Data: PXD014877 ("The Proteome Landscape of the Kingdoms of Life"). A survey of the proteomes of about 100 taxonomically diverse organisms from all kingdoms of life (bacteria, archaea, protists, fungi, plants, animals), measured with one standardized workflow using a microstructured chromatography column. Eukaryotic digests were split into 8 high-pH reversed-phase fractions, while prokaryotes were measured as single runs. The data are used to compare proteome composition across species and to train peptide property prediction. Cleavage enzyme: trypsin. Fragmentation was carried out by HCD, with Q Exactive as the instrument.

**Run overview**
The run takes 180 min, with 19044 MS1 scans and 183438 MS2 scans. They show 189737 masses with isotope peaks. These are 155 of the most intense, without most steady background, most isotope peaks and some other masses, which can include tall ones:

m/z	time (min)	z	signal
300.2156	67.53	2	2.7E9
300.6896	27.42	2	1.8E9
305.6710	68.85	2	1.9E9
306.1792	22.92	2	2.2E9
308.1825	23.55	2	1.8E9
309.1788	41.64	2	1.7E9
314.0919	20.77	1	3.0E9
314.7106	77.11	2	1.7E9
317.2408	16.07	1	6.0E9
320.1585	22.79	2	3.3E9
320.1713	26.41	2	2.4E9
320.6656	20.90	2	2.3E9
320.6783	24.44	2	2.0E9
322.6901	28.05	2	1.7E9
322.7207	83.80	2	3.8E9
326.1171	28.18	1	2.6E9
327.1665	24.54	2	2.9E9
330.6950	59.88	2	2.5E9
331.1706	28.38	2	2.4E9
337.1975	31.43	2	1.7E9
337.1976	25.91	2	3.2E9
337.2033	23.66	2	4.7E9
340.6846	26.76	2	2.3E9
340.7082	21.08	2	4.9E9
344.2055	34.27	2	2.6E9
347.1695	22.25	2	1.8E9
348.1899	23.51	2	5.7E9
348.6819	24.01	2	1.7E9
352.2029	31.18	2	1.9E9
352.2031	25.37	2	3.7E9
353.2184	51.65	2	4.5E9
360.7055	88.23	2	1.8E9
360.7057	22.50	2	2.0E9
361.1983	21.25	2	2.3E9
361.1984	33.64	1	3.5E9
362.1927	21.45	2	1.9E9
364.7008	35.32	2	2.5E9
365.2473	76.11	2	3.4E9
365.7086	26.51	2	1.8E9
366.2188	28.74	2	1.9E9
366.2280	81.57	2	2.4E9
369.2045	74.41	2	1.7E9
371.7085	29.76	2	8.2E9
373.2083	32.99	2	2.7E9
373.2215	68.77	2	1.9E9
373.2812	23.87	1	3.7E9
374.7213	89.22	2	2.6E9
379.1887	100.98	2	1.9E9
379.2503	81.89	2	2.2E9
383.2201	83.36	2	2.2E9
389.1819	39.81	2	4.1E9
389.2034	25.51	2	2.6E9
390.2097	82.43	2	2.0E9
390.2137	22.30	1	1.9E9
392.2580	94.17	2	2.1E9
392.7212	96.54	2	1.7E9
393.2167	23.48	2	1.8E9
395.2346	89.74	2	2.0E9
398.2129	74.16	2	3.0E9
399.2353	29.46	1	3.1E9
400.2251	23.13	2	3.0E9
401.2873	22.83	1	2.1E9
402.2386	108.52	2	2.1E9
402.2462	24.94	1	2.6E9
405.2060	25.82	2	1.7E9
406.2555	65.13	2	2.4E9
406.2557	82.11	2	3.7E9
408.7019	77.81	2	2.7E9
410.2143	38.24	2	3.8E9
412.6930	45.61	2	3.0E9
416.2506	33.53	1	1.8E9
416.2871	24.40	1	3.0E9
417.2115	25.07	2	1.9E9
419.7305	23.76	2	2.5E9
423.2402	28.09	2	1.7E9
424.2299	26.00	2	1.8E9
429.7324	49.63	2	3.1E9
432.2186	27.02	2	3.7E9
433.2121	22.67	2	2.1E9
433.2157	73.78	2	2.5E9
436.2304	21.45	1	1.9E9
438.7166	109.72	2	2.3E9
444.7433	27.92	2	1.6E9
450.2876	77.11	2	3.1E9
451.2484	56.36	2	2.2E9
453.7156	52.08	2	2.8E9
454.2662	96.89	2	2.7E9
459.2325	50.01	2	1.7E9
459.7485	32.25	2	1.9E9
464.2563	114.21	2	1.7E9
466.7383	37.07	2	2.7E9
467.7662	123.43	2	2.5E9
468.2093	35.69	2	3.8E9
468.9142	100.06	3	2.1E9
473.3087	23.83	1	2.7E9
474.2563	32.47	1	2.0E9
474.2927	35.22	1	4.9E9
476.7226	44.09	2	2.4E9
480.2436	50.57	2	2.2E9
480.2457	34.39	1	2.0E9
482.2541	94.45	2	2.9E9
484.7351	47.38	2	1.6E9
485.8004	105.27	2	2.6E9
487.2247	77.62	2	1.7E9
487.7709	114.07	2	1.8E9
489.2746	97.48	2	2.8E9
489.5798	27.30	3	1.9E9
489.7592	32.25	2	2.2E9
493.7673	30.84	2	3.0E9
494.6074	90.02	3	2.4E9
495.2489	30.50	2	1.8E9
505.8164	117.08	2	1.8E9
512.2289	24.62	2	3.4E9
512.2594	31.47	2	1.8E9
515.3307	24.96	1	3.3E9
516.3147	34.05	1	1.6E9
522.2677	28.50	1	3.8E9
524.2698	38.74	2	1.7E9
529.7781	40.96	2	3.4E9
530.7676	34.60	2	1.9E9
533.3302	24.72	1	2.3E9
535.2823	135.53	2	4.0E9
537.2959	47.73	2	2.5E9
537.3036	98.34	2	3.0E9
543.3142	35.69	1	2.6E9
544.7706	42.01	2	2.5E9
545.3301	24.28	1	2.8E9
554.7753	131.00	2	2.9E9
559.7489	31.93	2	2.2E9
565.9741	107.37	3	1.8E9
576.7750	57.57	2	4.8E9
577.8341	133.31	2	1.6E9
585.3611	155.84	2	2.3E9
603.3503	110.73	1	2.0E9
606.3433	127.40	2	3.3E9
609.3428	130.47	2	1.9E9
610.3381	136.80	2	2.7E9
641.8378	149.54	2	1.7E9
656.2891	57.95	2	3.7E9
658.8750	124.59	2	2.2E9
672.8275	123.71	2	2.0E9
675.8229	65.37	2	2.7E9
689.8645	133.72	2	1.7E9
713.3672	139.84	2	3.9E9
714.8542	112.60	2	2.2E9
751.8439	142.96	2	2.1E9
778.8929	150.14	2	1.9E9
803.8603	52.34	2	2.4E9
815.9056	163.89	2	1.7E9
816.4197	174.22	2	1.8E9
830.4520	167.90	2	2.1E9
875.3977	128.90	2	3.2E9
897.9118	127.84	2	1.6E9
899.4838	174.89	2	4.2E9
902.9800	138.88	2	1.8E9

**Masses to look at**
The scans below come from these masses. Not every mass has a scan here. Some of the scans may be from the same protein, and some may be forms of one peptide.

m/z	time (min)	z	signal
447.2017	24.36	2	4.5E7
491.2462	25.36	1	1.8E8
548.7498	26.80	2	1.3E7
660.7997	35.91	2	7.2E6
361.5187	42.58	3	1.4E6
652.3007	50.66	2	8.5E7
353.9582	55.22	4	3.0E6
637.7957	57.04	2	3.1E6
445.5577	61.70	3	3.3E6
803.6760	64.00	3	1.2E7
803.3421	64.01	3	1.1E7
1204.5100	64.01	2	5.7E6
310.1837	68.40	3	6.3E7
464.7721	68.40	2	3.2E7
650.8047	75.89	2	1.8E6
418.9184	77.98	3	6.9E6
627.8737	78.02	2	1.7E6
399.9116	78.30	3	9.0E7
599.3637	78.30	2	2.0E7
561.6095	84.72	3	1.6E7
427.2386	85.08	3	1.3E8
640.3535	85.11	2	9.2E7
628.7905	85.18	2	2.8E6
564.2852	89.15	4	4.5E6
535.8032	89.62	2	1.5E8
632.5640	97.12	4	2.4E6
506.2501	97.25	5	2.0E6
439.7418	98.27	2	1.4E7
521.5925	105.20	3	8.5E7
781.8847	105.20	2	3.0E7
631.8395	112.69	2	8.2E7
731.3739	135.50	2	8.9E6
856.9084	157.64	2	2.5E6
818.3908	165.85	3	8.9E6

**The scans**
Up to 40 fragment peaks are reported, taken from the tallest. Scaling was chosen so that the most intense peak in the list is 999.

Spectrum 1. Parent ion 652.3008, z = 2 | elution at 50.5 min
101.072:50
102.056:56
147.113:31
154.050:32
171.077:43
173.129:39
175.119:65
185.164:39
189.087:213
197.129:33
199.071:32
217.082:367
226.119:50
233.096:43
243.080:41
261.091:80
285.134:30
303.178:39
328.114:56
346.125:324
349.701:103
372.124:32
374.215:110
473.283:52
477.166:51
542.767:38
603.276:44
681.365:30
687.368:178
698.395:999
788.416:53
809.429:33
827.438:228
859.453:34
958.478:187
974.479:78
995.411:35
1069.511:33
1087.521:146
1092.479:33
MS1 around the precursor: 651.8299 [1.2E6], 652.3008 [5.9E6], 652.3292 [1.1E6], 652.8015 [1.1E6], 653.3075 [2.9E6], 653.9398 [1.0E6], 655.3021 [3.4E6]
Assigned peaks: 101.07 -> Imm-Q | 102.06 -> Imm-E | 175.12 -> y(1) | 189.09 -> a(2) | 199.07 -> b(2)-18 | 217.08 -> b(2) | 226.12 -> internal PQ | 233.10 -> internal EM-28 | 243.08 -> internal EM-18 | 261.09 -> internal EM | 303.18 -> y(2) | 328.11 -> b(3)-18 | 346.13 -> b(3) | 349.70 -> y(6)(2+) | 374.22 -> y(3) | 473.28 -> y(4) | 477.17 -> b(4) | 681.37 -> y(6)-17 | 698.40 -> y(6) | 809.43 -> y(7)-18 | 827.44 -> y(7) | 958.48 -> y(8) | 1069.51 -> y(9)-18 | 1087.52 -> y(9)
Call: SEEMEPQVAQR
Match confidence: secure
Looks chimeric with: VTQDATPGSALDK (2+), giving 147.11 -> y(1) | 687.37 -> y(7) | 788.42 -> y(8) | 859.45 -> y(9) | 974.48 -> y(10)

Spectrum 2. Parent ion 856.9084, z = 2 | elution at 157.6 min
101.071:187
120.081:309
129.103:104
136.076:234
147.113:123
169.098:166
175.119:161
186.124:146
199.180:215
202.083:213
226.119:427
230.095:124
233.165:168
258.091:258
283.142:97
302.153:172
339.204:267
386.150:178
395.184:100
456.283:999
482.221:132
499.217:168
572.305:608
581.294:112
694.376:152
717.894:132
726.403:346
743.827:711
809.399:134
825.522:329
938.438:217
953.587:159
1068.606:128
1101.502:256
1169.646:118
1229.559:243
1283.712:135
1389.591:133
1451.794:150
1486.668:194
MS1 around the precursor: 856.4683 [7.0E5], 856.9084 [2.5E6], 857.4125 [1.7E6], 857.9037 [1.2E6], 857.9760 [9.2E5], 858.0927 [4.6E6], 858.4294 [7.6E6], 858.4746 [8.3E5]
Assigned peaks: 101.07 -> Imm-Q | 120.08 -> Imm-F | 136.08 -> Imm-Y | 175.12 -> y(1) | 199.18 -> a(2) | 386.15 -> internal PC(+57.02)Q | 482.22 -> y(3) | 581.29 -> y(4) | 694.38 -> y(5) | 743.83 -> y(11)(2+) | 809.40 -> y(6) | 938.44 -> y(7) | 1101.50 -> y(8) | 1229.56 -> y(9) | 1389.59 -> y(10) | 1486.67 -> y(11)
Call: LLPC(+57.02)QYEDLVC(+57.02)FR
Match confidence: secure

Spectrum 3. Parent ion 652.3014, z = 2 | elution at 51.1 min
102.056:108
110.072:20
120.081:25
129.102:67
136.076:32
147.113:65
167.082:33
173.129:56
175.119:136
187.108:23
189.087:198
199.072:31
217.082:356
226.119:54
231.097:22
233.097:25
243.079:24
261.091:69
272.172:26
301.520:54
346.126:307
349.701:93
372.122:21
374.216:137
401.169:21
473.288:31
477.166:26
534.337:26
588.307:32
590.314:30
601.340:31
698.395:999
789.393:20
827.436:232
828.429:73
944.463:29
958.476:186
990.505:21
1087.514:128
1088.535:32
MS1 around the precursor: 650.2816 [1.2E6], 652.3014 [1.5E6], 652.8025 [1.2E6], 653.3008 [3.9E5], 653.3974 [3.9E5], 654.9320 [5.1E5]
The same precursor as scan 1. The peaks in common include scan 1's y(1), y(3), y(4), y(6), y(6)(2+), y(7), y(8) and y(9).
Assigned peaks: 102.06 -> Imm-E | 175.12 -> y(1) | 189.09 -> a(2) | 199.07 -> b(2)-18 | 217.08 -> b(2) | 226.12 -> internal PQ | 233.10 -> internal EM-28 | 243.08 -> internal EM-18 | 261.09 -> internal EM | 346.13 -> b(3) | 349.70 -> y(6)(2+) | 374.22 -> y(3) | 473.29 -> y(4) | 477.17 -> b(4) | 601.34 -> y(5) | 698.40 -> y(6) | 827.44 -> y(7) | 958.48 -> y(8) | 1087.51 -> y(9)
Call: SEEMEPQVAQR
Match confidence: secure

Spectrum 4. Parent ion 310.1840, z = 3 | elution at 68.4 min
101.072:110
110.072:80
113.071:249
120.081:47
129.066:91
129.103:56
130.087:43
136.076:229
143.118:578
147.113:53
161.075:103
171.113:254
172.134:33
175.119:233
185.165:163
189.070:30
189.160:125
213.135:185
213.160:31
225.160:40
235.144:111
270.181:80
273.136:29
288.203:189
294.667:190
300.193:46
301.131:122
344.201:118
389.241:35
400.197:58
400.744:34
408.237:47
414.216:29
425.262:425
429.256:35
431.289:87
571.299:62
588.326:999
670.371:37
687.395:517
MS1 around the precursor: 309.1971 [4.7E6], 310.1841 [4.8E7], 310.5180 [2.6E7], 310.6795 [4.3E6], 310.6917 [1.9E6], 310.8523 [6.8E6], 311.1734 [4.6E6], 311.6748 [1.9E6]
Assigned peaks: 101.07 -> a(2) | 110.07 -> Imm-H | 129.07 -> b(2) | 136.08 -> Imm-Y | 143.12 -> internal GL-28 | 171.11 -> internal GL | 175.12 -> y(1) | 185.17 -> internal LV-28 | 213.14 -> y(3)(2+) | 213.16 -> internal LV | 270.18 -> internal GLV | 273.14 -> internal YH-28 | 288.20 -> y(2) | 294.67 -> y(4)(2+) | 301.13 -> internal YH | 344.20 -> y(5)(2+) | 400.20 -> internal VYH | 400.74 -> y(6)(2+) | 408.24 -> y(3)-17 | 414.22 -> internal YHL | 425.26 -> y(3) | 429.26 -> y(7)(2+) | 571.30 -> y(4)-17 | 588.33 -> y(4) | 670.37 -> y(5)-17 | 687.40 -> y(5)
Call: AGLVYHLR
Match confidence: secure

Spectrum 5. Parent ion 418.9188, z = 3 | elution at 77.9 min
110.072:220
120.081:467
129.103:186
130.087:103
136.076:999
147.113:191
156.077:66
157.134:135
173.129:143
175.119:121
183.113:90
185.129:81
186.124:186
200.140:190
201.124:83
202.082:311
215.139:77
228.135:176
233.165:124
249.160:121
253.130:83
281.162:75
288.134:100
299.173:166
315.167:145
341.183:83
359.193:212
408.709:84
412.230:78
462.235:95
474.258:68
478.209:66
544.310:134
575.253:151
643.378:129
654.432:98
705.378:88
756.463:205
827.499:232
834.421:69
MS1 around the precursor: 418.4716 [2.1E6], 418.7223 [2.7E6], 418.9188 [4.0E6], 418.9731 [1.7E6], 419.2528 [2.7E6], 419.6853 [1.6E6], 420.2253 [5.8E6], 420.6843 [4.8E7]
Assigned peaks: 129.10 -> y(1)-18 | 130.09 -> y(1)-17 | 147.11 -> y(1) | 173.13 -> a(2) | 183.11 -> b(2)-18 | 201.12 -> b(2) | 299.17 -> internal NLA | 315.17 -> b(3) | 341.18 -> y(3)-18 | 359.19 -> y(3) | 544.31 -> y(4) | 643.38 -> y(5) | 756.46 -> y(6) | 827.50 -> y(7)
Call: LSNLALVK(+57.02)PDK
Match confidence: favoured

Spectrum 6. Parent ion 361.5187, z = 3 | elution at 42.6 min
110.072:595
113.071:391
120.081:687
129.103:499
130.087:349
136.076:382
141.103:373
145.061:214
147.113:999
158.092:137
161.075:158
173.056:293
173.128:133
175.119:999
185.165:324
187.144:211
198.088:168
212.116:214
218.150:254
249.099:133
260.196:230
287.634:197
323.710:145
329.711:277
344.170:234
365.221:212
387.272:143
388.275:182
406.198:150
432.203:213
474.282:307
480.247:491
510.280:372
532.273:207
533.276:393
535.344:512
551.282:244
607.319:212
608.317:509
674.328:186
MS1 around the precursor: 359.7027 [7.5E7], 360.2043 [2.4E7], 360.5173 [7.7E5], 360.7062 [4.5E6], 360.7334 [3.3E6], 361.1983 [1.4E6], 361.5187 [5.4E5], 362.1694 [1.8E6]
Assigned peaks: 110.07 -> Imm-H | 158.09 -> y(1)-17 | 175.12 -> y(1) | 187.14 -> a(2) | 406.20 -> y(6)(2+) | 432.20 -> y(3) | 674.33 -> y(5)
Call: LTGHELPC(+57.02)R
Match confidence: secure

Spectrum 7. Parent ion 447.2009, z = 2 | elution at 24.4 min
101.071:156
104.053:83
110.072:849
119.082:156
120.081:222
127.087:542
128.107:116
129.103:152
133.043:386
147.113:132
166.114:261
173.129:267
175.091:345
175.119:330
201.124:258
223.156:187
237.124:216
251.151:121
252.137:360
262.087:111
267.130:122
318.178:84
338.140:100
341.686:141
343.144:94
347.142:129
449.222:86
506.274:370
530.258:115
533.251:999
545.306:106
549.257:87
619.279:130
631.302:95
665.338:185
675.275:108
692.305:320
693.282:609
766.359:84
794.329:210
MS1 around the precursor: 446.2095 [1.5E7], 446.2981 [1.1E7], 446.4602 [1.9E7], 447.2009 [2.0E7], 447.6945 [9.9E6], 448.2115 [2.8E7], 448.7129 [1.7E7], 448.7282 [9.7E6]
Assigned peaks: 133.04 -> Imm-C(cam) | 173.13 -> a(2) | 175.12 -> y(1) | 201.12 -> b(2) | 267.13 -> y(4)(2+) | 338.14 -> y(5)-18(2+) | 343.14 -> b(3)-18 | 347.14 -> y(5)(2+) | 533.25 -> y(4) | 675.28 -> y(5)-18 | 693.28 -> y(5) | 794.33 -> y(6)
Call: VTC(+57.02)PTC(+57.02)R
Match confidence: favoured

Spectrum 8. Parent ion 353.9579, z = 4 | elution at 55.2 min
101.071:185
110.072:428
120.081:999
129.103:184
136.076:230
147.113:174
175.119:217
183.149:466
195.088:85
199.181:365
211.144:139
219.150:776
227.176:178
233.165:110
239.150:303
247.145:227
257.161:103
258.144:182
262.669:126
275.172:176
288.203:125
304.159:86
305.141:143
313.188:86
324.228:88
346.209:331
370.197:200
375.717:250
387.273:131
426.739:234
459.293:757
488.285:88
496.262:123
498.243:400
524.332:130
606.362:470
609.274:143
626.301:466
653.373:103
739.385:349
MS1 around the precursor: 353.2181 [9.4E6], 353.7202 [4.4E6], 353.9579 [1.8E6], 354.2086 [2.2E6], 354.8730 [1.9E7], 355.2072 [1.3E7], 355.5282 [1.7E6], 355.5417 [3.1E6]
Assigned peaks: 110.07 -> Imm-H | 175.12 -> y(1) | 262.67 -> y(4)(2+) | 288.20 -> y(2) | 375.72 -> y(6)(2+) | 387.27 -> y(3) | 524.33 -> y(4) | 653.37 -> y(5)
Call: H(+57.02)INKLPEHVLR
Match confidence: outside chance
Other possibilities: (+57.02)-HINKLPEHVLR - outside chance; HINK(+57.02)LPEHVLR - outside chance

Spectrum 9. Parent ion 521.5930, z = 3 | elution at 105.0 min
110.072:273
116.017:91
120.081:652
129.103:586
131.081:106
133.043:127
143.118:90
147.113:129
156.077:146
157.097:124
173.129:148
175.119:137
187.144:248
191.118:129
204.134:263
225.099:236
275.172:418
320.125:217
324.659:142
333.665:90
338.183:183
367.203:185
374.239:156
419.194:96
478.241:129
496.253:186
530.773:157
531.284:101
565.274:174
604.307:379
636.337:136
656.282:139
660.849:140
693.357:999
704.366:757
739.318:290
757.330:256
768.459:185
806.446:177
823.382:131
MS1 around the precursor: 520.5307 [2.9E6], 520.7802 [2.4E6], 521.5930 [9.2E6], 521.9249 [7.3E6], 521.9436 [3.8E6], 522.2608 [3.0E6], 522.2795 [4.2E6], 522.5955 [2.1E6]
Assigned peaks: 110.07 -> Imm-H | 120.08 -> Imm-F | 129.10 -> y(1)-18 | 133.04 -> Imm-C(cam) | 147.11 -> y(1) | 204.13 -> y(2) | 225.10 -> b(2) | 275.17 -> y(3) | 320.13 -> internal GDF | 338.18 -> b(3) | 374.24 -> y(4) | 419.19 -> internal GDFV | 478.24 -> b(5)-18 | 496.25 -> b(5) | 636.34 -> y(6) | 656.28 -> b(6) | 693.36 -> y(7) | 739.32 -> b(7)-18 | 757.33 -> b(7) | 806.45 -> y(8)
Call: SHLGTC(+57.02)TLGDFVAGK
Match confidence: secure

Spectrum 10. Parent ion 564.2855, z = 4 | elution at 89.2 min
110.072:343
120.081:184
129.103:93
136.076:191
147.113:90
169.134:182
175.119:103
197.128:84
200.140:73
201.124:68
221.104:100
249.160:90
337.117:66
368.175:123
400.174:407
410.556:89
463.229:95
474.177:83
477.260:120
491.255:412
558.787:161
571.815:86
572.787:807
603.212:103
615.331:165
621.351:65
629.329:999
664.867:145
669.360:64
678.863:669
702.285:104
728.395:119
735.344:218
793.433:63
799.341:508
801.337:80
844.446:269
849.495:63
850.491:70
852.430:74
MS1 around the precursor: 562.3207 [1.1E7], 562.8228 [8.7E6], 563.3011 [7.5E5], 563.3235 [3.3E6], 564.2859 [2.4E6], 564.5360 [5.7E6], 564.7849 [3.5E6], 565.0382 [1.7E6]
Assigned peaks: 110.07 -> Imm-H | 136.08 -> Imm-Y | 169.13 -> internal VP-28 | 197.13 -> internal VP | 201.12 -> a(2) | 337.12 -> y(3) | 368.18 -> y(7)-64(2+) | 400.17 -> y(7)(2+) | 463.23 -> internal PVEH | 474.18 -> y(4) | 491.26 -> b(9)(2+) | 572.79 -> b(10)(2+) | 629.33 -> b(11)(2+) | 678.86 -> b(12)(2+) | 702.29 -> y(6) | 728.40 -> b(13)(2+) | 735.34 -> y(7)-64 | 799.34 -> y(7) | 844.45 -> b(8)
Call: DIRPGAPHHYLVVPVEHM(+15.99)GN
Match confidence: secure

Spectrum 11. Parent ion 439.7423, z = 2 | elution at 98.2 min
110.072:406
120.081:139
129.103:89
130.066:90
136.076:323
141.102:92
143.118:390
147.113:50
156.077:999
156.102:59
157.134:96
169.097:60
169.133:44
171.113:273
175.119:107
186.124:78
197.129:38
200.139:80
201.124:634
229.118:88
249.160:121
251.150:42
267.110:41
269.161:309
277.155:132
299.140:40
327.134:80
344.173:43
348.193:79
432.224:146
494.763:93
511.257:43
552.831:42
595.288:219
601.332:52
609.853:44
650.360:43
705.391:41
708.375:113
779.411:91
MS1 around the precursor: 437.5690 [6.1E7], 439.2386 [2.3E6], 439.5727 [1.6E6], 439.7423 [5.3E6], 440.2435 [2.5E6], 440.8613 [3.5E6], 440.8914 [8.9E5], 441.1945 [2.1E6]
Assigned peaks: 110.07 -> Imm-H | 136.08 -> Imm-Y | 143.12 -> a(2) | 156.08 -> y(1) | 171.11 -> b(2) | 249.16 -> internal IY-28 | 251.15 -> y(2)-18 | 269.16 -> y(2) | 277.16 -> internal IY | 299.14 -> internal YY-28 | 327.13 -> internal YY | 348.19 -> internal AIY | 432.22 -> y(3) | 511.26 -> internal AIYY | 595.29 -> y(4) | 708.38 -> y(5) | 779.41 -> y(6)
Call: VAIYYLH
Match confidence: secure

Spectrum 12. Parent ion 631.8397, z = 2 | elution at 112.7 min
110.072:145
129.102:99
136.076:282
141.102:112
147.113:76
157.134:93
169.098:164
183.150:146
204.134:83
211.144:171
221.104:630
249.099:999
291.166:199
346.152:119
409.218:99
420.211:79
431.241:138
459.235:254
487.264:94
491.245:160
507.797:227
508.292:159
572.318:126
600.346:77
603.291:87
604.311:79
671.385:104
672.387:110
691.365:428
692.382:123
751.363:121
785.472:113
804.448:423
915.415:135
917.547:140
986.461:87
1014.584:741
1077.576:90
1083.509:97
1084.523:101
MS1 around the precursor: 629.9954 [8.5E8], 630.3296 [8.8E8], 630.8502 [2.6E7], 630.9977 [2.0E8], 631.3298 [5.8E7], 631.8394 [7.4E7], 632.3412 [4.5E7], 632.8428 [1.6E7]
Assigned peaks: 110.07 -> Imm-H | 129.10 -> y(1)-18 | 147.11 -> y(1) | 183.15 -> internal PL-28 | 204.13 -> y(2) | 211.14 -> internal PL | 221.10 -> a(2) | 249.10 -> b(2) | 291.17 -> y(3) | 346.15 -> b(3) | 420.21 -> y(4) | 431.24 -> a(4) | 459.24 -> b(4) | 491.25 -> y(5) | 507.80 -> y(10)(2+) | 572.32 -> b(5) | 691.37 -> y(7) | 804.45 -> y(8) | 917.55 -> y(9) | 1014.58 -> y(10)
Call: (-17.03)-QHPLLSLAESGK
Match confidence: secure

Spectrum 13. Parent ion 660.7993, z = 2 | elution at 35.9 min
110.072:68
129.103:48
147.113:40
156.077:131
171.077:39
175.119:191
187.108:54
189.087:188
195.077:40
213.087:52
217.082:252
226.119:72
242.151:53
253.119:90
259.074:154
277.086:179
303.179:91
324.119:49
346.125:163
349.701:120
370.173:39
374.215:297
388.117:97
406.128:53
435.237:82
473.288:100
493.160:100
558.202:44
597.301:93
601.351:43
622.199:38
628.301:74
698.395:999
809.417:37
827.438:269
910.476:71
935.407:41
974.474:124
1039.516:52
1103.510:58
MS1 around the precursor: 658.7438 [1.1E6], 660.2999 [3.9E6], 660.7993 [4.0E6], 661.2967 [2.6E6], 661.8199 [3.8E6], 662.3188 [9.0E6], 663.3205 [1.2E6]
Assigned peaks: 175.12 -> y(1) | 189.09 -> a(2) | 217.08 -> b(2) | 226.12 -> internal PQ | 259.07 -> internal EM(+15.99)-18 | 277.09 -> internal EM(+15.99) | 303.18 -> y(2) | 346.13 -> b(3) | 349.70 -> y(6)(2+) | 374.22 -> y(3) | 388.12 -> internal EEM(+15.99)-18 | 406.13 -> internal EEM(+15.99) | 473.29 -> y(4) | 493.16 -> b(4) | 558.20 -> b(5)-64 | 622.20 -> b(5) | 628.30 -> precursor-64(2+) | 698.40 -> y(6) | 827.44 -> y(7) | 910.48 -> y(8)-64 | 974.47 -> y(8) | 1039.52 -> y(9)-64 | 1103.51 -> y(9)
Call: SEEM(+15.99)EPQVAQR isolated at M+1
Match confidence: secure

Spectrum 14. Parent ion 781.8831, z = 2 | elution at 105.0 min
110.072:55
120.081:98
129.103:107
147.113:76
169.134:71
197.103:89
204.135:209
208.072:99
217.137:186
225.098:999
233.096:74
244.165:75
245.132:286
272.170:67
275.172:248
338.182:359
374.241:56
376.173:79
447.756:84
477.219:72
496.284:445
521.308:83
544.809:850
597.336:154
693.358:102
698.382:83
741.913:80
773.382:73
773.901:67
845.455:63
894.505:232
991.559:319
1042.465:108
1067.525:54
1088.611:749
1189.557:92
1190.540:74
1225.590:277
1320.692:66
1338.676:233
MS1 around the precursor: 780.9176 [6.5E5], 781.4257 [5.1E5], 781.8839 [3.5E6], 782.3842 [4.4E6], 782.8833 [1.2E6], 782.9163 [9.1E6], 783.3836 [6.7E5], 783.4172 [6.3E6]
Same neutral mass as scan 9, in a different charge state and at about the same time. Shared peaks include that scan's b(2), b(3), y(1), y(2), y(3), y(4) and y(7).
Assigned peaks: 110.07 -> Imm-H | 120.08 -> Imm-F | 129.10 -> y(1)-18 | 147.11 -> y(1) | 197.10 -> a(2) | 204.14 -> y(2) | 225.10 -> b(2) | 275.17 -> y(3) | 338.18 -> b(3) | 374.24 -> y(4) | 521.31 -> y(5) | 693.36 -> y(7) | 1042.47 -> b(10) | 1067.53 -> y(10) | 1225.59 -> y(12) | 1338.68 -> y(13)
Call: SHLGTC(+57.02)TLGDFVAGK
Match confidence: secure

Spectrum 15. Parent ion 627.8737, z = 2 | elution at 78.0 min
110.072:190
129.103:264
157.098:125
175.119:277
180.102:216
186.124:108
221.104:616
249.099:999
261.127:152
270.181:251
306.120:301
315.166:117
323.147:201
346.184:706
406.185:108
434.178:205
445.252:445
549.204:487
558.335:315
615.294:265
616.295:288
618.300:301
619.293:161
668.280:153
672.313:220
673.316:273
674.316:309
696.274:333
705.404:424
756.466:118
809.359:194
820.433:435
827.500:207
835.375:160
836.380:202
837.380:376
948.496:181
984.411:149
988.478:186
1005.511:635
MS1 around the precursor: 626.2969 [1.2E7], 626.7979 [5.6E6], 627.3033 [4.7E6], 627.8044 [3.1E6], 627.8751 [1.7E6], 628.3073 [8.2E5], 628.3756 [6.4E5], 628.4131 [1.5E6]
Assigned peaks: 129.10 -> y(1)-18 | 315.17 -> b(3) | 756.47 -> y(6) | 827.50 -> y(7)
Call: LSNLALVK(+57.02)PDK
Match confidence: outside chance
Other possibilities: RIVANAALVNGR isolated at M+1 - outside chance

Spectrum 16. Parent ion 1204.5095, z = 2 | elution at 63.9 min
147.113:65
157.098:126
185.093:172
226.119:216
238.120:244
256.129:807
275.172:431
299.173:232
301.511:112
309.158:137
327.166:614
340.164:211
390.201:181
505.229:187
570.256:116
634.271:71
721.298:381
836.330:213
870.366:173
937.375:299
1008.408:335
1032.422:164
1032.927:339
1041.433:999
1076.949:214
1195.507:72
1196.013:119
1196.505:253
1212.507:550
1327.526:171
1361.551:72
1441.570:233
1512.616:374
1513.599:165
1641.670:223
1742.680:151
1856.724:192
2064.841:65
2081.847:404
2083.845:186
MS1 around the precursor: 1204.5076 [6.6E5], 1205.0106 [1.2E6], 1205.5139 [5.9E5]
Assigned peaks: 147.11 -> y(1) | 157.10 -> a(2) | 185.09 -> b(2) | 226.12 -> internal PQ | 238.12 -> b(3)-18 | 256.13 -> b(3) | 275.17 -> y(3) | 299.17 -> a(4) | 309.16 -> b(4)-18 | 327.17 -> b(4) | 340.16 -> internal PQN | 390.20 -> y(4) | 505.23 -> y(5) | 570.26 -> internal PQNTE | 634.27 -> y(6) | 721.30 -> y(7) | 836.33 -> y(8) | 937.38 -> y(9) | 1008.41 -> y(10) | 1032.42 -> y(20)-18(2+) | 1032.93 -> y(20)-17(2+) | 1041.43 -> y(20)(2+) | 1076.95 -> y(21)(2+) | 1195.51 -> precursor-18(2+) | 1196.01 -> precursor-17(2+) | 1196.51 -> b(12) | 1212.51 -> y(12) | 1327.53 -> y(13) | 1441.57 -> y(14) | 1512.62 -> y(15) | 1641.67 -> y(16) | 1742.68 -> y(17) | 1856.72 -> y(18) | 2064.84 -> y(20)-17 | 2081.85 -> y(20)
Call: SPAAPQNTEANDGFATDSEDDGAK
Match confidence: secure

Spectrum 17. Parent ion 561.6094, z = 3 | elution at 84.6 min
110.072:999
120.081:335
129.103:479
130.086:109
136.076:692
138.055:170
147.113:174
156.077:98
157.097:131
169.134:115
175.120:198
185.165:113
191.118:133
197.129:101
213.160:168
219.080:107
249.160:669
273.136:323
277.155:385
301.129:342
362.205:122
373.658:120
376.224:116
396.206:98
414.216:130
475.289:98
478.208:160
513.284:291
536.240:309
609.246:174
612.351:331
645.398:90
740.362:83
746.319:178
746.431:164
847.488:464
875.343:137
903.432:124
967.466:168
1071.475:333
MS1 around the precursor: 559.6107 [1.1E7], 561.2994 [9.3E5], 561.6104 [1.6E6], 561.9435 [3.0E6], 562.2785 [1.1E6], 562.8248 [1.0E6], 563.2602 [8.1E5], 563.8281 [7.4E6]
Assigned peaks: 110.07 -> Imm-H | 129.10 -> y(1)-18 | 130.09 -> y(1)-17 | 136.08 -> Imm-Y | 147.11 -> y(1) | 169.13 -> internal VP-28 | 185.17 -> internal LV-28 | 197.13 -> internal VP | 213.16 -> internal LV | 249.16 -> internal YL-28 | 273.14 -> a(2) | 277.16 -> internal YL | 301.13 -> b(2) | 373.66 -> y(6)(2+) | 376.22 -> internal YLV | 396.21 -> b(3)-18 | 414.22 -> b(3) | 475.29 -> internal YLVV | 478.21 -> y(4) | 513.28 -> b(4) | 536.24 -> y(9)(2+) | 609.25 -> y(5) | 612.35 -> b(5) | 875.34 -> y(7) | 1071.48 -> y(9)
Call: HYLVVPVEHMGNC(+57.02)K
Match confidence: secure

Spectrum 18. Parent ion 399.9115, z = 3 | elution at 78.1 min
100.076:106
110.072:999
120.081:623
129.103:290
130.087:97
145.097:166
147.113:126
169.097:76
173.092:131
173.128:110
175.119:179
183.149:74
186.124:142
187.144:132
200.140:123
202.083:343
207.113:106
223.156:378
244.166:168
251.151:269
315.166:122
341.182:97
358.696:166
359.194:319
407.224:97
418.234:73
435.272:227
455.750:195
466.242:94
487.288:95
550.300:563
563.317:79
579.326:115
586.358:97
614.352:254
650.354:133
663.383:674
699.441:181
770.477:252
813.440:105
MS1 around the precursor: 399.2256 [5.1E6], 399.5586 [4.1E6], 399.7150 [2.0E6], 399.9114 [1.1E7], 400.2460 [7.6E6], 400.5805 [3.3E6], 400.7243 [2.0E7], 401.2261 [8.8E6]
Assigned peaks: 129.10 -> y(1)-18 | 130.09 -> y(1)-17 | 147.11 -> y(1) | 173.13 -> a(2) | 315.17 -> b(3) | 341.18 -> y(3)-18 | 359.19 -> y(3) | 487.29 -> y(4) | 586.36 -> y(5) | 699.44 -> y(6) | 770.48 -> y(7)
Call: LSNLALVKPDK
Match confidence: secure

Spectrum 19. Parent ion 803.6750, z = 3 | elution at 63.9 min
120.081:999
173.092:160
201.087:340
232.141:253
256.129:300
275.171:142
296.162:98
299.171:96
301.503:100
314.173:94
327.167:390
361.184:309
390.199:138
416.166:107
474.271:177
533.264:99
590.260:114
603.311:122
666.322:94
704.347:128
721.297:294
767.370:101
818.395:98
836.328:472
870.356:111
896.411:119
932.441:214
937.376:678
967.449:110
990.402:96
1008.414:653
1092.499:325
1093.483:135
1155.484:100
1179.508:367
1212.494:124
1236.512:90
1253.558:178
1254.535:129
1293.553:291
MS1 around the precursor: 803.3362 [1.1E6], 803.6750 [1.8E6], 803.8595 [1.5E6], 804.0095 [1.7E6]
Assigned peaks: 120.08 -> Imm-F | 173.09 -> internal AT | 201.09 -> internal EA | 256.13 -> b(3) | 275.17 -> y(3) | 299.17 -> a(4) | 327.17 -> b(4) | 390.20 -> y(4) | 666.32 -> b(7) | 721.30 -> y(7) | 767.37 -> b(8) | 836.33 -> y(8) | 896.41 -> b(9) | 937.38 -> y(9) | 967.45 -> b(10) | 990.40 -> y(10)-18 | 1008.41 -> y(10) | 1155.48 -> y(11) | 1212.49 -> y(12) | 1236.51 -> b(13)-17
Call: SPAAPQNTEANDGFATDSEDDGAK isolated at M+1
Match confidence: probable

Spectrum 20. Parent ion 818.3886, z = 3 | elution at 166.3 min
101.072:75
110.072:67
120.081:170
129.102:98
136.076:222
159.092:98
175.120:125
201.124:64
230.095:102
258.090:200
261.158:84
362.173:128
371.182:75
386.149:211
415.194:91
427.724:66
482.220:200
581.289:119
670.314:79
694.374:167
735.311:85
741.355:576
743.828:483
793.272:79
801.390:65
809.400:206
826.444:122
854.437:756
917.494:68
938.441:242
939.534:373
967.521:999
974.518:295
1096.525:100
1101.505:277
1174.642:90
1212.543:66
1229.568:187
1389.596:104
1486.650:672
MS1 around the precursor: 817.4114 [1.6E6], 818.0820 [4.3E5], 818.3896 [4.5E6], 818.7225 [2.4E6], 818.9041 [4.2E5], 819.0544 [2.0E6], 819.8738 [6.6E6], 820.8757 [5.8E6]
Against scan 2, this peptide measures about 740.34 Da heavier. The peaks in common include that scan's y(5), y(6), y(7), y(8), y(9), y(10), y(11) and y(11)(2+).
Assigned peaks: 101.07 -> Imm-Q | 120.08 -> Imm-F | 136.08 -> Imm-Y | 175.12 -> y(1) | 230.10 -> internal PC(+57.02)-28 | 258.09 -> internal PC(+57.02) | 362.17 -> b(7)-18(2+) | 371.18 -> b(7)(2+) | 386.15 -> internal PC(+57.02)Q | 415.19 -> b(3) | 427.72 -> b(8)(2+) | 482.22 -> y(3) | 581.29 -> y(4) | 670.31 -> b(6) | 694.37 -> y(5) | 735.31 -> y(11)-17(2+) | 741.36 -> b(7) | 743.83 -> y(11)(2+) | 809.40 -> y(6) | 826.44 -> a(8) | 854.44 -> b(8) | 938.44 -> y(7) | 939.53 -> a(9) | 967.52 -> b(9) | 1101.51 -> y(8) | 1212.54 -> y(9)-17 | 1229.57 -> y(9) | 1389.60 -> y(10) | 1486.65 -> y(11)
Call: REEPGTALLPC(+57.02)QYEDLVC(+57.02)FR
Match confidence: secure

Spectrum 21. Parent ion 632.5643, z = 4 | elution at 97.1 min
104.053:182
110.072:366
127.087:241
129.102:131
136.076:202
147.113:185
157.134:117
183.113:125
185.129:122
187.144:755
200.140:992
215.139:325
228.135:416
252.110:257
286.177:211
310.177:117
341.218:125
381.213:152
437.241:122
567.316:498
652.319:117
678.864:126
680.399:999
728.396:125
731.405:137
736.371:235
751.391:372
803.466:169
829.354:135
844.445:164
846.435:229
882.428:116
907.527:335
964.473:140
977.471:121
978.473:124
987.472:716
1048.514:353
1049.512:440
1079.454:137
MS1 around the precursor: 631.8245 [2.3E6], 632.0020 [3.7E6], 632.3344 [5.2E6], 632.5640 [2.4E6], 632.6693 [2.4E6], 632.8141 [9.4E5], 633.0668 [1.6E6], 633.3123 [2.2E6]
Assigned peaks: 104.05 -> Imm-M | 110.07 -> Imm-H | 129.10 -> y(1)-18 | 136.08 -> Imm-Y | 147.11 -> y(1) | 678.86 -> b(12)(2+) | 728.40 -> b(13)(2+) | 844.45 -> b(8) | 964.47 -> b(9)-17
Call: DIRPGAPHHYLVVPVEHMGN(+0.98)C(+57.02)K
Match confidence: outside chance
Other possibilities: DIRPGAPHHYLVVPVEHMGNC(+57.02)K isolated at M+1 - outside chance

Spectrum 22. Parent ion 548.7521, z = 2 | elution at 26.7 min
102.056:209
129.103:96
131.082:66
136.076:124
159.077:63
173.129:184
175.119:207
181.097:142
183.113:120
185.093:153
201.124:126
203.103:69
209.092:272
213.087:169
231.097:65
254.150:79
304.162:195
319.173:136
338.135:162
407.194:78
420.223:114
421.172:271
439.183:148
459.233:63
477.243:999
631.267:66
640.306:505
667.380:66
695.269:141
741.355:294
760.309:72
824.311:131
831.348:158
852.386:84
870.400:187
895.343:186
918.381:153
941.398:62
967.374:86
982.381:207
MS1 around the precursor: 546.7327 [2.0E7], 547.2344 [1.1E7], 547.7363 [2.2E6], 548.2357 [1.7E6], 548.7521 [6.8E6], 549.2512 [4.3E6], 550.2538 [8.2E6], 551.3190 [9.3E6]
Assigned peaks: 102.06 -> a(1) | 131.08 -> internal GT-28 | 136.08 -> Imm-Y | 159.08 -> internal GT | 175.12 -> y(1) | 203.10 -> internal ET-28 | 209.09 -> b(2)-18 | 213.09 -> internal ET-18 | 231.10 -> internal ET | 319.17 -> y(3) | 338.14 -> b(3)-18 | 420.22 -> y(4) | 439.18 -> b(4)-18 | 459.23 -> y(5)-18 | 477.24 -> y(5) | 640.31 -> y(6) | 741.36 -> y(7) | 852.39 -> y(8)-18 | 870.40 -> y(8)
Call: EPETYGTGSR
Match confidence: probable

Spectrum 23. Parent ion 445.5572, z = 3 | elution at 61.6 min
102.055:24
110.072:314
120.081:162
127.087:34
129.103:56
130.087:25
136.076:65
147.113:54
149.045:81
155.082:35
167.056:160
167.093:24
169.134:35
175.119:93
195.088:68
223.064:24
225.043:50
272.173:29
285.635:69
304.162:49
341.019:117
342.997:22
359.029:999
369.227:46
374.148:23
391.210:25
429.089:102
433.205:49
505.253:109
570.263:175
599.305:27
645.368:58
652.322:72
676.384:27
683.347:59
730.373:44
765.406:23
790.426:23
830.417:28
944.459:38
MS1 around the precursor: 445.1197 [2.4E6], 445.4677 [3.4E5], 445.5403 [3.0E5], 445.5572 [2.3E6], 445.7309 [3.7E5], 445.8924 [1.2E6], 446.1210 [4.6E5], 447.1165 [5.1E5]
Assigned peaks: 102.06 -> Imm-E | 110.07 -> Imm-H | 120.08 -> Imm-F | 167.09 -> a(2) | 175.12 -> y(1) | 195.09 -> b(2) | 285.64 -> y(4)(2+) | 304.16 -> y(2) | 391.21 -> b(4) | 433.21 -> y(3) | 505.25 -> b(5) | 570.26 -> y(4) | 599.31 -> y(10)(2+) | 652.32 -> b(6) | 683.35 -> y(5) | 765.41 -> b(7) | 830.42 -> y(6) | 944.46 -> y(7)
Call: HGPVNFLHEER
Match confidence: secure

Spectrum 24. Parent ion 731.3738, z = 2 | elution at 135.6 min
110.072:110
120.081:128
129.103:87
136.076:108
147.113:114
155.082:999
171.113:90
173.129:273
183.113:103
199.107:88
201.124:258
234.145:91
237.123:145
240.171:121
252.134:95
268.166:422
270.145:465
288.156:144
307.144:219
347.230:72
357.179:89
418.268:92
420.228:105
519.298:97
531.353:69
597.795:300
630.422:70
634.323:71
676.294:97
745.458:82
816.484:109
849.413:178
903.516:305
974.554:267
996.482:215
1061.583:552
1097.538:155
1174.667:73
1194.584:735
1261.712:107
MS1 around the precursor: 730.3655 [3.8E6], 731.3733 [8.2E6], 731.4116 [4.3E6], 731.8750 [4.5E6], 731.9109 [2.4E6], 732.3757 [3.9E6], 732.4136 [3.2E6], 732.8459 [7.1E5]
Assigned peaks: 120.08 -> Imm-F | 129.10 -> y(1)-18 | 147.11 -> y(1) | 155.08 -> b(2) | 171.11 -> internal GL | 199.11 -> internal PT | 240.17 -> a(3) | 268.17 -> b(3) | 307.14 -> y(2) | 420.23 -> y(3) | 519.30 -> y(4) | 597.80 -> y(10)(2+) | 634.32 -> y(5) | 676.29 -> internal PTFSQD | 849.41 -> y(7) | 996.48 -> y(8) | 1097.54 -> y(9) | 1194.58 -> y(10)
Call: PGLPTFSQDVLC(+57.02)K
Match confidence: secure

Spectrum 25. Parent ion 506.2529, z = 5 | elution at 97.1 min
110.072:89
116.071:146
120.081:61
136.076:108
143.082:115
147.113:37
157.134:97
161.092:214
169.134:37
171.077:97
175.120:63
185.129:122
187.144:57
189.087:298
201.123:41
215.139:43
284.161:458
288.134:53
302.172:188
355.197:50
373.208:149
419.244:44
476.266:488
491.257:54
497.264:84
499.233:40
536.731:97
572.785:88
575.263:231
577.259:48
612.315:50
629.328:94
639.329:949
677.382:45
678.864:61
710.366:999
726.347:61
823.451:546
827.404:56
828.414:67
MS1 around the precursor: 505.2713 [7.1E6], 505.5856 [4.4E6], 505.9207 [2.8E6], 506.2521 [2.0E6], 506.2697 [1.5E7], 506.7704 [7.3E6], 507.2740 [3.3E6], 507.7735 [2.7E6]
Assigned peaks: no assignments
Call: unidentified

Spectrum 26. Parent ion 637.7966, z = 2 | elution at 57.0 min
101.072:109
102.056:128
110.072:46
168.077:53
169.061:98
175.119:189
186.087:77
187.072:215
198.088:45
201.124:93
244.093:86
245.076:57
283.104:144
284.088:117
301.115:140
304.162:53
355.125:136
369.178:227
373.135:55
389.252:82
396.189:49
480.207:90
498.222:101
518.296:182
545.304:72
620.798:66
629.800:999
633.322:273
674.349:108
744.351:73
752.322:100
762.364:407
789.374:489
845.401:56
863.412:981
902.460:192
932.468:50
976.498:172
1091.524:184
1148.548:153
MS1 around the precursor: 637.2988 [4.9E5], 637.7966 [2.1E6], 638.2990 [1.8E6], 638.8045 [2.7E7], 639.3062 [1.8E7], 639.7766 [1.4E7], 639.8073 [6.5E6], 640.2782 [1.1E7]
Assigned peaks: 101.07 -> Imm-Q | 102.06 -> a(1) | 169.06 -> b(2)-18 | 175.12 -> y(1) | 187.07 -> b(2) | 244.09 -> b(3) | 304.16 -> y(2) | 355.13 -> b(4)-18 | 373.14 -> b(4) | 545.30 -> y(4) | 674.35 -> y(5) | 789.37 -> y(6) | 902.46 -> y(7)
Call: EGGELDEQLER
Match confidence: secure

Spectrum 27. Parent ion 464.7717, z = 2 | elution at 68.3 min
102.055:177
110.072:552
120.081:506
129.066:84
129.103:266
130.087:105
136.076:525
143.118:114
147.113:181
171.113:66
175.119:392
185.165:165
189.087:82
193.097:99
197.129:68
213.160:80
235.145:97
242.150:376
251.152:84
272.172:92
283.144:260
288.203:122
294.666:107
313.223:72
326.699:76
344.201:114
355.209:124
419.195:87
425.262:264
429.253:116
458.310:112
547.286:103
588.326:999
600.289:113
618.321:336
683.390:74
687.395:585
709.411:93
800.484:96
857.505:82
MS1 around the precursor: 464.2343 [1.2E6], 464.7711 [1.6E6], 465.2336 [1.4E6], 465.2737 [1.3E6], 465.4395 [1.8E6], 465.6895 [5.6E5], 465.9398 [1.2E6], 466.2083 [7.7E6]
The same neutral mass as scan 4, at another charge and at about the same time. The peaks in common include scan 4's y(1), y(2), y(3), y(4), y(4)(2+), y(5), y(5)(2+) and y(7)(2+).
Assigned peaks: 110.07 -> Imm-H | 129.07 -> b(2) | 136.08 -> Imm-Y | 143.12 -> internal GL-28 | 171.11 -> internal GL | 175.12 -> y(1) | 185.17 -> internal LV-28 | 213.16 -> internal LV | 242.15 -> b(3) | 251.15 -> internal HL | 288.20 -> y(2) | 294.67 -> y(4)(2+) | 344.20 -> y(5)(2+) | 425.26 -> y(3) | 429.25 -> y(7)(2+) | 588.33 -> y(4) | 687.40 -> y(5) | 800.48 -> y(6) | 857.51 -> y(7)
Call: AGLVYHLR
Match confidence: secure

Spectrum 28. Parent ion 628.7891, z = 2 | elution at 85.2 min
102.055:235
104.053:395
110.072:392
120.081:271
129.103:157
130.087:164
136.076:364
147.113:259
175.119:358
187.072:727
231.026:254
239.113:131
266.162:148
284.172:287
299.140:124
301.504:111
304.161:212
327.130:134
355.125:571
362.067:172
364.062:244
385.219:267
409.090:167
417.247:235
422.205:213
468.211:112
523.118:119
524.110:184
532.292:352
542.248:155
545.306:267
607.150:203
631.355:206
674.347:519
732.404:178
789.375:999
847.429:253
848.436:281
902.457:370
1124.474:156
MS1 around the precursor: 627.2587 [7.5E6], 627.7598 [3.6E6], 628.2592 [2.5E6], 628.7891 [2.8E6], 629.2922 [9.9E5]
Against scan 26, this peptide measures about 18.02 Da lighter. Recurring here: that scan's b(2), y(1), y(2), y(4), y(5), y(6) and y(7). Moved by the same mass: that scan's b(4) to 355.13.
Assigned peaks: 102.06 -> a(1) | 175.12 -> y(1) | 187.07 -> b(2) | 304.16 -> y(2) | 327.13 -> a(4) | 355.13 -> b(4) | 417.25 -> y(3) | 468.21 -> b(5) | 545.31 -> y(4) | 674.35 -> y(5) | 789.38 -> y(6) | 902.46 -> y(7)
Call: EGGE(-18.01)LDEQLER
Match confidence: favoured
Other possibilities: E(-18.01)GGELDEQLER - outside chance

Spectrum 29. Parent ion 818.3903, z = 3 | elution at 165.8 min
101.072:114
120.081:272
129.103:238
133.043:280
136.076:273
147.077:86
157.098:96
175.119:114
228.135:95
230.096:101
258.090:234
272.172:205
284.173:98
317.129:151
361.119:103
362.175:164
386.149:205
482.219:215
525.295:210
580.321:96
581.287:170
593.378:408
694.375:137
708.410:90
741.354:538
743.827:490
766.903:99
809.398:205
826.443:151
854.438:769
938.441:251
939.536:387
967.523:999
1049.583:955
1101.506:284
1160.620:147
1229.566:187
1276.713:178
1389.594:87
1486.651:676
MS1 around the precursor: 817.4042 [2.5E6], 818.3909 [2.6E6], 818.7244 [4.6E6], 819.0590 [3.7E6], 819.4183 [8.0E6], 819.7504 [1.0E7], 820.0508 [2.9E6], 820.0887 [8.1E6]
The same precursor as scan 20. Recurring here: scan 20's y(5), y(6), y(7), y(8), y(9), y(10), y(11) and y(11)(2+).
Assigned peaks: 101.07 -> Imm-Q | 120.08 -> Imm-F | 133.04 -> Imm-C(cam) | 136.08 -> Imm-Y | 175.12 -> y(1) | 230.10 -> internal PC(+57.02)-28 | 258.09 -> internal PC(+57.02) | 362.18 -> b(7)-18(2+) | 386.15 -> internal PC(+57.02)Q | 482.22 -> y(3) | 581.29 -> y(4) | 694.38 -> y(5) | 741.35 -> b(7) | 743.83 -> y(11)(2+) | 809.40 -> y(6) | 826.44 -> a(8) | 854.44 -> b(8) | 938.44 -> y(7) | 967.52 -> b(9) | 1101.51 -> y(8) | 1229.57 -> y(9) | 1389.59 -> y(10) | 1486.65 -> y(11)
Call: REEPGTALLPC(+57.02)QYEDLVC(+57.02)FR
Match confidence: secure

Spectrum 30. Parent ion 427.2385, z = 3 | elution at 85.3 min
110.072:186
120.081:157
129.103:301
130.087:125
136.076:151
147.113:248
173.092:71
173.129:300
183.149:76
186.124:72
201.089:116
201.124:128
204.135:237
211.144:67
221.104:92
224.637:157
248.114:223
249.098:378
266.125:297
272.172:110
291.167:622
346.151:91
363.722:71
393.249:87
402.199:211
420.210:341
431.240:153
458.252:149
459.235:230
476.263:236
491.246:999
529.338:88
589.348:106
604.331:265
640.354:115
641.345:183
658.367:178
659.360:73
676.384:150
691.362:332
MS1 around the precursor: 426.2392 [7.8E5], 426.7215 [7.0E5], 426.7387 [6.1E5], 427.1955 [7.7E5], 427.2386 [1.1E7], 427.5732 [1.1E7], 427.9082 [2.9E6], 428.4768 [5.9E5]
Relative to scan 12, this peptide measures about 17.03 Da heavier. The peaks in common include that scan's y(1), y(2), y(3), y(4), y(5) and y(7). Moved by the same mass: scan 12's b(2) to 266.13, b(4) to 476.26, b(5) to 589.35.
Assigned peaks: 110.07 -> Imm-H | 129.10 -> y(1)-18 | 130.09 -> y(1)-17 | 147.11 -> y(1) | 173.09 -> internal AE-28 | 173.13 -> internal LS-28 | 183.15 -> internal PL-28 | 186.12 -> y(2)-18 | 201.09 -> internal AE | 201.12 -> internal LS | 204.14 -> y(2) | 211.14 -> internal PL | 248.11 -> b(2)-18 | 249.10 -> b(2)-17 | 266.13 -> b(2) | 291.17 -> y(3) | 346.15 -> b(3)-17 | 402.20 -> y(4)-18 | 420.21 -> y(4) | 458.25 -> b(4)-18 | 459.24 -> b(4)-17 | 476.26 -> b(4) | 491.25 -> y(5) | 589.35 -> b(5) | 604.33 -> y(6) | 640.35 -> precursor(2+) | 658.37 -> b(6)-18 | 676.38 -> b(6) | 691.36 -> y(7)
Call: QHPLLSLAESGK
Match confidence: secure

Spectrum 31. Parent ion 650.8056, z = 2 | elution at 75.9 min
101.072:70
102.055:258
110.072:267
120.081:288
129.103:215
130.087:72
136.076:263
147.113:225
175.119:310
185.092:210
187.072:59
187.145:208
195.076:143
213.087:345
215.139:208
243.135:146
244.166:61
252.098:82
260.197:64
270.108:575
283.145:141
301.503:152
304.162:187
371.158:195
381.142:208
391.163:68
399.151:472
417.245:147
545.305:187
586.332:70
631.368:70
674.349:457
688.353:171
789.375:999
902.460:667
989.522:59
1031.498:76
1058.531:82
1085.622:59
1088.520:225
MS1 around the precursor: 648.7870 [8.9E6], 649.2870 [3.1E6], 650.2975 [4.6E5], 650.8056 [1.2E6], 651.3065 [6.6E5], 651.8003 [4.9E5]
Relative to scan 26, this peptide measures about 26.02 Da heavier. Shared peaks include scan 26's y(1), y(2), y(4), y(5), y(6) and y(7). Moved by the same mass: that scan's b(2) to 213.09, b(3) to 270.11, b(4) to 399.15.
Assigned peaks: 101.07 -> Imm-Q | 102.06 -> Imm-E | 175.12 -> y(1) | 185.09 -> a(2) | 187.07 -> internal GE | 195.08 -> b(2)-18 | 213.09 -> b(2) | 215.14 -> internal EL-28 | 243.14 -> internal EL | 252.10 -> b(3)-18 | 270.11 -> b(3) | 304.16 -> y(2) | 371.16 -> a(4) | 381.14 -> b(4)-18 | 399.15 -> b(4) | 417.25 -> y(3) | 545.31 -> y(4) | 674.35 -> y(5) | 789.38 -> y(6) | 902.46 -> y(7) | 1031.50 -> y(8) | 1088.52 -> y(9)
Call: (+26.02)-EGGELDEQLER
Match confidence: probable

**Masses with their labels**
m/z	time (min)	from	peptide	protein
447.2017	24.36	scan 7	VTC(+57.02)PTC(+57.02)R (uncertain)	ZNF512, if the peptide is right
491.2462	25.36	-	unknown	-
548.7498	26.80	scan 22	EPETYGTGSR	ZNF512
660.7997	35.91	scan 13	SEEM(+15.99)EPQVAQR isolated at M+1	ZNF512
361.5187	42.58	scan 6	LTGHELPC(+57.02)R	SURF2
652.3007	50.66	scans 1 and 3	SEEMEPQVAQR	ZNF512
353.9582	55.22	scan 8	H(+57.02)INKLPEHVLR (only a guess)	SURF2, if the peptide is right
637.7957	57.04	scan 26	EGGELDEQLER	ZNF512
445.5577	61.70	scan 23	HGPVNFLHEER	ZNF512
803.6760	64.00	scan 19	SPAAPQNTEANDGFATDSEDDGAK isolated at M+1	SURF2
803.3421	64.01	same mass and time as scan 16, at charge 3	SPAAPQNTEANDGFATDSEDDGAK	SURF2
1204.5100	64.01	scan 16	SPAAPQNTEANDGFATDSEDDGAK	SURF2
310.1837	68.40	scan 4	AGLVYHLR	ZNF512
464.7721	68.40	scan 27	AGLVYHLR	ZNF512
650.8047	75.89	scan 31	(+26.02)-EGGELDEQLER	ZNF512
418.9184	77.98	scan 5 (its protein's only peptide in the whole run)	LSNLALVK(+57.02)PDK (uncertain)	pdcd5, if the peptide is right (rests on one peptide)
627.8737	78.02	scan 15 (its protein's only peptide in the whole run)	LSNLALVK(+57.02)PDK (only a guess)	pdcd5, if the peptide is right (rests on one peptide)
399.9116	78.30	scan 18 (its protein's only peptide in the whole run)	LSNLALVKPDK	pdcd5 (rests on one peptide)
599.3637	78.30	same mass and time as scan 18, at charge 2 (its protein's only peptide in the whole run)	LSNLALVKPDK	pdcd5 (rests on one peptide)
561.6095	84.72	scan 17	HYLVVPVEHMGNC(+57.02)K	HINT3
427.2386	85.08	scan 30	QHPLLSLAESGK	SURF2
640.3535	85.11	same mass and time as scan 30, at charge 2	QHPLLSLAESGK	SURF2
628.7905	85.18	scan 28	EGGE(-18.01)LDEQLER (site uncertain)	ZNF512
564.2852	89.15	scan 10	DIRPGAPHHYLVVPVEHM(+15.99)GN	HINT3
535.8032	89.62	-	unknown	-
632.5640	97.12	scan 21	DIRPGAPHHYLVVPVEHMGN(+0.98)C(+57.02)K (only a guess)	HINT3, if the peptide is right
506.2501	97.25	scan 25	unknown	-
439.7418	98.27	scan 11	VAIYYLH	ZNF512
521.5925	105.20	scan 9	SHLGTC(+57.02)TLGDFVAGK	ZNF512
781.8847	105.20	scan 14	SHLGTC(+57.02)TLGDFVAGK	ZNF512
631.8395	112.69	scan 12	(-17.03)-QHPLLSLAESGK	SURF2
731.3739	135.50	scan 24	PGLPTFSQDVLC(+57.02)K	ZNF512
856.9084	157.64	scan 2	LLPC(+57.02)QYEDLVC(+57.02)FR	HINT3
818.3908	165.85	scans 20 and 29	REEPGTALLPC(+57.02)QYEDLVC(+57.02)FR	HINT3

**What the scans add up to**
- Scans 1, 3, 4, 9, 11, 13, 14, 22, 23, 24, 26, 27, 28 and 31: 8 peptides of Zinc finger protein 512 (ZNF512, A0A8V0Y7S3). These scans cover residues 156-165, 238-248, 310-317, 320-330, 354-360, 392-404, 434-448 and 549-559 of its 572 residues. Scan 7 may belong here too.
- Scans 2, 10, 17, 20 and 29: 4 peptides of Adenosine 5'-monophosphoramidase HINT3 (HINT3, A0A1L1RRE8). These scans cover residues 36-77 of its 167 residues. Scan 21 may belong here too.
- Scans 6, 12, 16, 19 and 30: 3 peptides of Surfeit 2 (SURF2, A0A8V1AFQ7). These scans cover residues 18-29, 34-42 and 191-214 of its 306 residues. Scan 8 may belong here too.